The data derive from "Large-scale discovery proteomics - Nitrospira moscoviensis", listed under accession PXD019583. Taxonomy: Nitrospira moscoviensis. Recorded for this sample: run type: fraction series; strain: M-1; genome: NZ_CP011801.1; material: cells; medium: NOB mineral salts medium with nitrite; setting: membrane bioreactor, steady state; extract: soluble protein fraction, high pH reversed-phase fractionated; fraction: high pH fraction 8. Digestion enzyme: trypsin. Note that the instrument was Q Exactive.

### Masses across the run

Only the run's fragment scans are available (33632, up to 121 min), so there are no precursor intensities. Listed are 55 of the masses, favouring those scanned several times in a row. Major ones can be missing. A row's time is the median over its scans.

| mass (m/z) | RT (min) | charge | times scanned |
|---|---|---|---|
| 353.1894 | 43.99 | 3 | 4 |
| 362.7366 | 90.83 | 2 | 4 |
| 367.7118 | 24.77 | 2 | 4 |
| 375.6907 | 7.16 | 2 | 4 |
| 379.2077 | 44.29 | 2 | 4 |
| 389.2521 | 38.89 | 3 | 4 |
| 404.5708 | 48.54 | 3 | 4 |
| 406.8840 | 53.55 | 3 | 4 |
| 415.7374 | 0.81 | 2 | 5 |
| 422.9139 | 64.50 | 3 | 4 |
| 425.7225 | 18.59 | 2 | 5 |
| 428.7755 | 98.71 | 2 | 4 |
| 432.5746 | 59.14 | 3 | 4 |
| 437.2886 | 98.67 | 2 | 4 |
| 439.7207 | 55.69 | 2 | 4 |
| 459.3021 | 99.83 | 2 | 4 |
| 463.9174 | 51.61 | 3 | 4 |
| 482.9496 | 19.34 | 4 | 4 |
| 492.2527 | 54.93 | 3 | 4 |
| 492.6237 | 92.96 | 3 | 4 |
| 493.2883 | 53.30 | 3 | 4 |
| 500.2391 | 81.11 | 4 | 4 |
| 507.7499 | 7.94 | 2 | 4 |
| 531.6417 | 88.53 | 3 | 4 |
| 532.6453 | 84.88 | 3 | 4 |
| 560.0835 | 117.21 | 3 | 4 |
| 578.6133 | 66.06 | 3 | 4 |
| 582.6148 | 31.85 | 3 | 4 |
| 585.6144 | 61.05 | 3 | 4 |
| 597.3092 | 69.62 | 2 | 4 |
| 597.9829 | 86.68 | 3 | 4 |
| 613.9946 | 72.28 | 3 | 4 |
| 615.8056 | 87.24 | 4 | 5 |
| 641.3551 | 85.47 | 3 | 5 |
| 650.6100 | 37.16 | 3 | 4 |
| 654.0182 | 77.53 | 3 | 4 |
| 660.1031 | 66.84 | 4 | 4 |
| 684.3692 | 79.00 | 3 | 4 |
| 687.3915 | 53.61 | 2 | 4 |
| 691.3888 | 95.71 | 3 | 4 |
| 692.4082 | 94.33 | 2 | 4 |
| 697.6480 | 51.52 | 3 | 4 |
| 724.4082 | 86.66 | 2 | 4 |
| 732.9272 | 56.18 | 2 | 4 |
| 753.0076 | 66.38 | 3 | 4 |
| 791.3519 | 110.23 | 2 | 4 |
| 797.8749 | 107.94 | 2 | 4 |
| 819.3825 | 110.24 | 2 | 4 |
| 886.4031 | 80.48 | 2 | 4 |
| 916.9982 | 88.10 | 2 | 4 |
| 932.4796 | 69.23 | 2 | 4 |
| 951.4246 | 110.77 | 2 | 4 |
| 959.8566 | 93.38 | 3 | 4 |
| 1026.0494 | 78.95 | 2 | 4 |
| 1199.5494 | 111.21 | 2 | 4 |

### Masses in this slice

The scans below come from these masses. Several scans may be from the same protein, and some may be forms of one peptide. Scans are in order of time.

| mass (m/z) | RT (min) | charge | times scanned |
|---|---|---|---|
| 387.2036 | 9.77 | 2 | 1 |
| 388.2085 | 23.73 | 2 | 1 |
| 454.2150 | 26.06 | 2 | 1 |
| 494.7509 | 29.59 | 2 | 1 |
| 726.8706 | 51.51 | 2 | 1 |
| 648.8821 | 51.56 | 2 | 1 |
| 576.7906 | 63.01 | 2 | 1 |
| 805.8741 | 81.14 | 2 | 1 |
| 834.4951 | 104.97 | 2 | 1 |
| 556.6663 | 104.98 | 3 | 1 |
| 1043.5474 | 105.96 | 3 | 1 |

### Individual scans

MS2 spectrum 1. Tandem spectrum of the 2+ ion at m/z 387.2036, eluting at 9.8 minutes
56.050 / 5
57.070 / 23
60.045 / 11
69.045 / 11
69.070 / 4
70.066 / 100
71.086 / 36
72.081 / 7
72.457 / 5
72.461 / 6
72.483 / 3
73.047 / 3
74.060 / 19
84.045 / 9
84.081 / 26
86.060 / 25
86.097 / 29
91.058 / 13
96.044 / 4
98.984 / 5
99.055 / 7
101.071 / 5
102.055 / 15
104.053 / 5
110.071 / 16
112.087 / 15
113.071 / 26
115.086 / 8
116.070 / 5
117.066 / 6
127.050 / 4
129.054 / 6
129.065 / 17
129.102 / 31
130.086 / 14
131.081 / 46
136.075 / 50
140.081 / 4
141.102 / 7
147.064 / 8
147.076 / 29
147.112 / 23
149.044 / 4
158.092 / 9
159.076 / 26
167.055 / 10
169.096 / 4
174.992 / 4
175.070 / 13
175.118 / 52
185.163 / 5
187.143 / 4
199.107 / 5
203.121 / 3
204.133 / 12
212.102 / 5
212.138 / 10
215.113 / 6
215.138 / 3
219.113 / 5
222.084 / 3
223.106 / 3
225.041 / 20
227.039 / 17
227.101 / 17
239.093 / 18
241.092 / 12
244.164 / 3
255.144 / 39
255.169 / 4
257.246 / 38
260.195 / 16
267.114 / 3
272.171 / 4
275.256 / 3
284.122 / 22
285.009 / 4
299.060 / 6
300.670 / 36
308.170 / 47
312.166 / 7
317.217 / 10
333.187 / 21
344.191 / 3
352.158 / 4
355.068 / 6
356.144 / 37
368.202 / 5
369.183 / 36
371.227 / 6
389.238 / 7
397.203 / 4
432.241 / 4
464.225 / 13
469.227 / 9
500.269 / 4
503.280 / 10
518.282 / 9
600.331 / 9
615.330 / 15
Candidate sequences: {"GTPEELK": "99%"}
What each peak is:
ion	m/z
Imm-P	70.07
Imm-T	74.06
Imm-E-H2O	84.05
Imm-K-NH3	84.08
Imm-L/I	86.10
Imm-E	102.06
y1-H2O	129.10
y1-NH3	130.09
a2	131.08
y1	147.11
b2	159.08
y2	260.20
y5^2	308.17
internal PEE	356.14
y3-H2O	371.23
y3	389.24
internal PEEL	469.23
y4-H2O	500.27
y4	518.28
y5	615.33
Likely also present: SSPADIGK (2+, m/z 387.70): b2 175.07, y2 204.13, y3 317.22, y4 432.24, y5 503.28, y6 600.33

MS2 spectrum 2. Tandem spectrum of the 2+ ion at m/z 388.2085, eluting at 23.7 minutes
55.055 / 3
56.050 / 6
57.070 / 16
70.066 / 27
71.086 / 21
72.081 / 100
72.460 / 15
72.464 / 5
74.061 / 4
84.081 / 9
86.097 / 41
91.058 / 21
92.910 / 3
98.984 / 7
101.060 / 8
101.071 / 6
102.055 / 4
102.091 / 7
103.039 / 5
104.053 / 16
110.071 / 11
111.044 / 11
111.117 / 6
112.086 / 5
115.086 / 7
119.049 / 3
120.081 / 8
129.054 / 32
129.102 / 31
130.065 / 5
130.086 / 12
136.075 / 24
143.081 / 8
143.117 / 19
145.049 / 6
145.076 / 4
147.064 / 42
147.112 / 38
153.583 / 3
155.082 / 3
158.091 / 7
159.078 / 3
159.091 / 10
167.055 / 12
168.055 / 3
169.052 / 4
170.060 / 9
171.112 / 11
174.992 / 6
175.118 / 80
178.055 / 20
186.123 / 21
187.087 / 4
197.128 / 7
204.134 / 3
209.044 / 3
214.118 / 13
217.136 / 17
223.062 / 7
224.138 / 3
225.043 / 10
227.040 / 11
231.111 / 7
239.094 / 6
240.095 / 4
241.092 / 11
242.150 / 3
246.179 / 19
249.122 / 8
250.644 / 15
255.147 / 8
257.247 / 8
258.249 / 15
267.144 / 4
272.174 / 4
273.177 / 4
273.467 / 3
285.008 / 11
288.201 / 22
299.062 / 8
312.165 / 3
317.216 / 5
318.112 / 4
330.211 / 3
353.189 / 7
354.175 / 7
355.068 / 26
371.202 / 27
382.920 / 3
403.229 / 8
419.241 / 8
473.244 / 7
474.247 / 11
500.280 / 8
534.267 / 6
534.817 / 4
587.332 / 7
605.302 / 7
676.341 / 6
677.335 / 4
Candidate sequences: {"VAADMLR": "99%"}
What each peak is:
ion	m/z
Imm-V	72.08
Imm-L/I	86.10
Imm-M	104.05
Imm-R-NH3	112.09
a2	143.12
y1-NH3	158.09
b2	171.11
y1	175.12
b3-H2O	224.14
b3	242.15
y2	288.20
internal ADM	318.11
y3	419.24
y4	534.27
y5	605.30
y6	676.34

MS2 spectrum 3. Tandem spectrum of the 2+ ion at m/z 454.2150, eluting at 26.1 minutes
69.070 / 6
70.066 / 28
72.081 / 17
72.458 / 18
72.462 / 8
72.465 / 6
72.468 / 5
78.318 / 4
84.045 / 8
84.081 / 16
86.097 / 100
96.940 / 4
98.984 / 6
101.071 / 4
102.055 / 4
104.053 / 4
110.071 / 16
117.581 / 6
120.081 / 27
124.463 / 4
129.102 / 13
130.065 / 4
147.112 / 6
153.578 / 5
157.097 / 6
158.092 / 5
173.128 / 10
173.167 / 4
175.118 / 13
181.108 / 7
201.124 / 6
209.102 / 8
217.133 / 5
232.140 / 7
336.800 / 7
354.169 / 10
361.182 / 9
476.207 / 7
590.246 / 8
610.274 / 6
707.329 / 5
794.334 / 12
Candidate sequences: {"IGFNDEGR": "99%"}
What each peak is:
ion	m/z
Imm-E-H2O	84.05
Imm-L/I	86.10
Imm-E	102.06
Imm-F	120.08
y1-NH3	158.09
y1	175.12
y2	232.14
y3	361.18
y4	476.21
y5	590.25
y7	794.33

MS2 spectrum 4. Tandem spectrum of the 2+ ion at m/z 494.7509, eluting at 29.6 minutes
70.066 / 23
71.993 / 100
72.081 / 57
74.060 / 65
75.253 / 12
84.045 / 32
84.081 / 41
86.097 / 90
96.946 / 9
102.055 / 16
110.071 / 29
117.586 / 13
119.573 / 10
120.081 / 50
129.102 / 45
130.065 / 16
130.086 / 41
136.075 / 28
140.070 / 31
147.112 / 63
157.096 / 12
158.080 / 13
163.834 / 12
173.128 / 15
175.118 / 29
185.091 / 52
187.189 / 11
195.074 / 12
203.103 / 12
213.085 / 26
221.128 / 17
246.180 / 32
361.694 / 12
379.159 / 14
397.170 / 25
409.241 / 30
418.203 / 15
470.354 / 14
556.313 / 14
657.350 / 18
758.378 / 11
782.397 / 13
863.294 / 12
Candidate sequences: {"ETTTFYVK": "99%"}
What each peak is:
ion	m/z
Imm-V	72.08
Imm-T	74.06
Imm-E-H2O	84.05
Imm-K-NH3	84.08
a1	102.06
Imm-F	120.08
y1-H2O	129.10
y1-NH3	130.09
Imm-Y	136.08
y1	147.11
a2	203.10
b2-H2O	213.09
y2	246.18
y3	409.24
y4	556.31
y5	657.35

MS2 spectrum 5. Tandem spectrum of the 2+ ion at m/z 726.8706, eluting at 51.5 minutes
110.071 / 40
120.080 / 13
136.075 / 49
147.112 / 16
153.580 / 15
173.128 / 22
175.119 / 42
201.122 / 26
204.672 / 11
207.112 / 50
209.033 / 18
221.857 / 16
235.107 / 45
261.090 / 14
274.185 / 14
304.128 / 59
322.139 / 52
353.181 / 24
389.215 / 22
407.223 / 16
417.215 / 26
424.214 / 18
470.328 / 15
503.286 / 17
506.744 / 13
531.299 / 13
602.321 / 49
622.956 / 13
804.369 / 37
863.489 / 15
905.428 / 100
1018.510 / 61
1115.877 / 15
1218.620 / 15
Candidate sequences: {"AYSLITSDAEQVR": "99%"}
What each peak is:
ion	m/z
Imm-Y	136.08
internal SL-CO	173.13
y1	175.12
internal SL	201.12
a2	207.11
b2	235.11
y2	274.19
b3-H2O	304.13
b3	322.14
b4-H2O	417.22
y5	602.32
y7	804.37
y8	905.43
y9	1018.51
y11	1218.62

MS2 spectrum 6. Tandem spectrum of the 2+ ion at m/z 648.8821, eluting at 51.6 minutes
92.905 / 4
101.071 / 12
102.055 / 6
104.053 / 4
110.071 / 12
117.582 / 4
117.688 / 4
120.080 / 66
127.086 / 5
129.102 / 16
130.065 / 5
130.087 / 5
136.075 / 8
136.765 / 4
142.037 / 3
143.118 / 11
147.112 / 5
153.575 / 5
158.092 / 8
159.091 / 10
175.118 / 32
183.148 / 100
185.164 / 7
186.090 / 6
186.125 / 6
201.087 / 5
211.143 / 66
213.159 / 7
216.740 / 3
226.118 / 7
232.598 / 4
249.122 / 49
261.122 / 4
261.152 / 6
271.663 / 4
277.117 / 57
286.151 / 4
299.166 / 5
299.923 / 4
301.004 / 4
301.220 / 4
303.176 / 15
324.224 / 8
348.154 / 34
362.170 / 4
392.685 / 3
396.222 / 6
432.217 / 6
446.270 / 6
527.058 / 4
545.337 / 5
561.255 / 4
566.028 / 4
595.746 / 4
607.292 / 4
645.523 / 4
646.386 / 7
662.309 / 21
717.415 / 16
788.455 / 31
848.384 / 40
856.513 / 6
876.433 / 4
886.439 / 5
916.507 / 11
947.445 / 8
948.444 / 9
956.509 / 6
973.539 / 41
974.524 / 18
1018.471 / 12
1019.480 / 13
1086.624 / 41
Candidate sequences: {"PILGQAATVSAIR": "99%"}
What each peak is:
ion	m/z
Imm-Q	101.07
y1-NH3	158.09
y1	175.12
a2	183.15
b2	211.14
b3	324.22
y4	446.27
y5	545.34
y6	646.39
y7	717.42
y8	788.46
y9	916.51
y10-NH3	956.51
y10	973.54
y11	1086.62

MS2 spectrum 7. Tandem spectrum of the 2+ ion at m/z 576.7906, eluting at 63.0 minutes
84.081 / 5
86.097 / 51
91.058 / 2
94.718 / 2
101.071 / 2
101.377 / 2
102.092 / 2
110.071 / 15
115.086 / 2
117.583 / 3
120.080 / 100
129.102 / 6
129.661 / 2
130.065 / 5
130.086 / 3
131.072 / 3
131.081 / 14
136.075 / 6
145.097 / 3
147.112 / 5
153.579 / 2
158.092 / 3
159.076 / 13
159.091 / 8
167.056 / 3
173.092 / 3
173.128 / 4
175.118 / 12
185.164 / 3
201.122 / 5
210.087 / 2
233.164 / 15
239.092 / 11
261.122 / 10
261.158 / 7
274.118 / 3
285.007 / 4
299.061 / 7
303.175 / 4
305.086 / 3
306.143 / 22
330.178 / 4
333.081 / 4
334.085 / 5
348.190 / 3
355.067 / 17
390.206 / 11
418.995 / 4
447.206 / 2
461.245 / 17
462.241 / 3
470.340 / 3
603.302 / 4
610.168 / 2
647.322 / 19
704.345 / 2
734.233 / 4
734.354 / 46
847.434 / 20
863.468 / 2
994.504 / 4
Candidate sequences: {"SAFLSWASGAR": "99%"}
What each peak is:
ion	m/z
Imm-L/I	86.10
Imm-F	120.08
a2	131.08
y1-NH3	158.09
b2	159.08
Imm-W	159.09
internal LS-CO	173.13
y1	175.12
internal LS	201.12
internal FL-CO	233.16
internal FL	261.16
internal SW	274.12
y3	303.18
b3	306.14
internal FLS-H2O	330.18
internal FLS	348.19
y4	390.21
y5	461.25
y6	647.32
y7	734.35
y8	847.43
y9	994.50

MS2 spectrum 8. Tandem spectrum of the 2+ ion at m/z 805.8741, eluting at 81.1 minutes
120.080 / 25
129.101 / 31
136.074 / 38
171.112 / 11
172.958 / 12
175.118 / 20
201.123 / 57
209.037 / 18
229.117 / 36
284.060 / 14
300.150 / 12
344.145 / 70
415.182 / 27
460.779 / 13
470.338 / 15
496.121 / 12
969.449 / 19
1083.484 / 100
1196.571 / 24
Candidate sequences: {"DIDALGGEMNAFTTR": "90%"}
What each peak is:
ion	m/z
Imm-F	120.08
internal LG	171.11
y1	175.12
a2	201.12
b2	229.12
b3	344.15
b4	415.18
y8	969.45
y10	1083.48
y11	1196.57

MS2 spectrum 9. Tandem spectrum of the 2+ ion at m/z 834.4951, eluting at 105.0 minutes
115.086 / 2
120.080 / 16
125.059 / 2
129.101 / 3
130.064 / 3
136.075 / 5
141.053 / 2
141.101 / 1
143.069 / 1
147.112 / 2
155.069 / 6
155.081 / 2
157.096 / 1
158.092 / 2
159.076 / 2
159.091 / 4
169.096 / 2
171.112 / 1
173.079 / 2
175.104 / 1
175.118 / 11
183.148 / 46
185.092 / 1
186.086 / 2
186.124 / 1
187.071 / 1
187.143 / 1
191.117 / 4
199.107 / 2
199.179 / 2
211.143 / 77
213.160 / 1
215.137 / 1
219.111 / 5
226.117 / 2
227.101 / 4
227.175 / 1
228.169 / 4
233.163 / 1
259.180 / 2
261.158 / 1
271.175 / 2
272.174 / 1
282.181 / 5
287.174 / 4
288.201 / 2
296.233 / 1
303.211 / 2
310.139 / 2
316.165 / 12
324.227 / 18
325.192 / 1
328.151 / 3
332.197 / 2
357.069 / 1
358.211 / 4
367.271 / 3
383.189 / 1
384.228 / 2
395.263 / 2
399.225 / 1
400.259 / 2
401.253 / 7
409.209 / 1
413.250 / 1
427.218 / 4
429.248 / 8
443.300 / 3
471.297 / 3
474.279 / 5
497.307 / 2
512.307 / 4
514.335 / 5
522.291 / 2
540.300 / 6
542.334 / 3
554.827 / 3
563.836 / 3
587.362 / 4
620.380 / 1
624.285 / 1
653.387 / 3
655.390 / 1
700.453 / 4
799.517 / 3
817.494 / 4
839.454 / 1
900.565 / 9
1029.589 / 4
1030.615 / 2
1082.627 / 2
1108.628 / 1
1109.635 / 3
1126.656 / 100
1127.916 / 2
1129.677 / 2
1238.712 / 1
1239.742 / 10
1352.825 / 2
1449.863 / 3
Candidate sequences: {"FAPLLPETVLIWLR": "99%"}
What each peak is:
ion	m/z
Imm-F	120.08
internal AP-CO	141.10
y1-NH3	158.09
Imm-W	159.09
internal AP	169.10
y1	175.12
internal PL-CO	183.15
a2	191.12
internal PE-CO	199.11
internal LL-CO	199.18
internal PL	211.14
internal VL	213.16
b2	219.11
internal PE	227.10
internal LL	227.18
y2-NH3	271.18
internal APL	282.18
y2	288.20
internal PET-H2O	310.14
b3	316.17
internal PLL	324.23
internal PET	328.15
internal APLL	395.26
a4	401.25
internal LIW	413.25
internal PETV	427.22
b4	429.25
y3	474.28
a5	514.34
internal PETVL	540.30
b5	542.33
y9-H2O^2	554.83
y9^2	563.84
y4	587.36
y10^2	620.38
internal PETVLI	653.39
y5	700.45
y6	799.52
y7	900.57
y9-NH3	1109.64
y9	1126.66
y10	1239.74
y11	1352.83
y12	1449.86

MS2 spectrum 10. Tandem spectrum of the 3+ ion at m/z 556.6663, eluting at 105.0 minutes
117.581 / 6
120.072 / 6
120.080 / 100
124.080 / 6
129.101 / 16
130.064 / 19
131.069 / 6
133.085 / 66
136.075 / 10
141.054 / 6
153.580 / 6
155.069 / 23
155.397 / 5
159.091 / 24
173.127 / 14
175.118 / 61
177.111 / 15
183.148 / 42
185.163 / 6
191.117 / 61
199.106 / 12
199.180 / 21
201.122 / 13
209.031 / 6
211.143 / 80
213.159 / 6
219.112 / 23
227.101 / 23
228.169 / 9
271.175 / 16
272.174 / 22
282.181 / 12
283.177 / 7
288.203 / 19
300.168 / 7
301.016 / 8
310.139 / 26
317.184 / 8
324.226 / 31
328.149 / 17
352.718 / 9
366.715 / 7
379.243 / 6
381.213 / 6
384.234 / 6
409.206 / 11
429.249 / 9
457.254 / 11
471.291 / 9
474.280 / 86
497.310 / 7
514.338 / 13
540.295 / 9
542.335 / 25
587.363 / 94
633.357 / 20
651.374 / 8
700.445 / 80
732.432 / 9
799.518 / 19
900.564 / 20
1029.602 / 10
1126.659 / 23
Same neutral mass as scan 9, in a different charge state and at about the same time. Shared peaks include that scan's y1, y2, y3, y4, y5, y6, y7 and y9.
Candidate sequences: {"FAPLLPETVLIWLR": "99%"}
What each peak is:
ion	m/z
Imm-F	120.08
Imm-W	159.09
internal TV-CO	173.13
y1	175.12
internal PL-CO	183.15
internal VL-CO	185.16
a2	191.12
internal PE-CO	199.11
internal TV	201.12
internal PL	211.14
internal VL	213.16
b2	219.11
internal PE	227.10
y2-NH3	271.18
internal IW-CO	272.17
internal APL	282.18
y2	288.20
internal IW	300.17
internal PET-H2O	310.14
internal PLL	324.23
internal PET	328.15
b4	429.25
y3-NH3	457.25
y3	474.28
a5	514.34
b5	542.34
y4	587.36
y5	700.45
y6	799.52
y7	900.56
y8	1029.60
y9	1126.66

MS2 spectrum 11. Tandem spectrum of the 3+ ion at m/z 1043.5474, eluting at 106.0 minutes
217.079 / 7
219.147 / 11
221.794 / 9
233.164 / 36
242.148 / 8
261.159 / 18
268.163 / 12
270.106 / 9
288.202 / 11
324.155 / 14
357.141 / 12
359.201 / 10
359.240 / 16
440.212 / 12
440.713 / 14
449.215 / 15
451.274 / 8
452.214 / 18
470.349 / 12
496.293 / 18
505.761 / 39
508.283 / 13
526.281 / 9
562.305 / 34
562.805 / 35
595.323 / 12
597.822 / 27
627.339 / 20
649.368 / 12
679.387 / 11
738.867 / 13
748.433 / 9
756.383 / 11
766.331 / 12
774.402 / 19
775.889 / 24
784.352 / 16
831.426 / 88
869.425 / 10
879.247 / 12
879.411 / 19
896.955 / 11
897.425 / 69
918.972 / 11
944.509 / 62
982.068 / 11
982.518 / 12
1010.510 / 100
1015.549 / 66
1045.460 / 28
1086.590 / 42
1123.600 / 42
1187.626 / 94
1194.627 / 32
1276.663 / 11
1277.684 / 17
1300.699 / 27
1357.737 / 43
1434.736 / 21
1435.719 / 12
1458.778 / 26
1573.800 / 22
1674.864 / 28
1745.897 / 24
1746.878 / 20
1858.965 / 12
Candidate sequences: {"FLPPEGASGSTLILATDTGITAALGFMHAIR": "99%"}
What each peak is:
ion	m/z
internal TD	217.08
a2	233.16
internal ALG	242.15
b2	261.16
y2	288.20
internal PPE	324.16
y3	359.24
internal PPEGA	452.21
y4	496.29
y9^2	508.28
y5	627.34
y6	774.40
y7	831.43
y8	944.51
y9	1015.55
y10	1086.59
y11	1187.63
y12	1300.70
y13	1357.74
y29^2	1434.74
y14	1458.78
y15	1573.80
y16	1674.86
y17	1745.90
y18	1858.97

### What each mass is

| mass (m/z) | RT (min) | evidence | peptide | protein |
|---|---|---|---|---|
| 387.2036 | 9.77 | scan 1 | GTPEELK | Putative Quinol-cytochrome c reductase, cytochrome b subunit (A0A0K2G872) |
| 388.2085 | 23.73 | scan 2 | VAADMLR | lipopolysaccharide heptosyltransferase II (A0A0K2GG35) |
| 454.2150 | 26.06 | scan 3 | IGFNDEGR | lipopolysaccharide heptosyltransferase II (A0A0K2GG35) |
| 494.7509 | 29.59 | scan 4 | ETTTFYVK | ymxG |
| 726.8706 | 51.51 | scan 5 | AYSLITSDAEQVR | FAD-binding FR-type domain-containing protein (A0A0K2GAL9) |
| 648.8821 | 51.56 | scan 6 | PILGQAATVSAIR | ymxG |
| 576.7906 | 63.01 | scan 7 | SAFLSWASGAR | lipopolysaccharide heptosyltransferase II (A0A0K2GG35) |
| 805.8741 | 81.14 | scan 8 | DIDALGGEMNAFTTR | ymxG |
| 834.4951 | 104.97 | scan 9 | FAPLLPETVLIWLR | FAD-binding FR-type domain-containing protein (A0A0K2GAL9) |
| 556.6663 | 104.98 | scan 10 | FAPLLPETVLIWLR | FAD-binding FR-type domain-containing protein (A0A0K2GAL9) |
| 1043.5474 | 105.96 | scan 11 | FLPPEGASGSTLILATDTGITAALGFMHAIR | FAD-binding FR-type domain-containing protein (A0A0K2GAL9) |

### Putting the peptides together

- Scans 2, 3 and 7: 3 peptides of lipopolysaccharide heptosyltransferase II (NITMOv2_3518, A0A0K2GG35). These scans cover residues 92-102, 105-112 and 328-334 of its 345 residues.
- Scans 4, 6 and 8: 3 peptides of Putative zinc protease YmxG (ymxG, A0A0K2GIT6). These scans cover residues 67-89 and 155-167 of its 417 residues.
- Scans 5, 9, 10 and 11: 3 peptides of FAD-binding FR-type domain-containing protein (NITMOv2_1592, A0A0K2GAL9). These scans cover residues 55-67 and 102-146 of its 241 residues.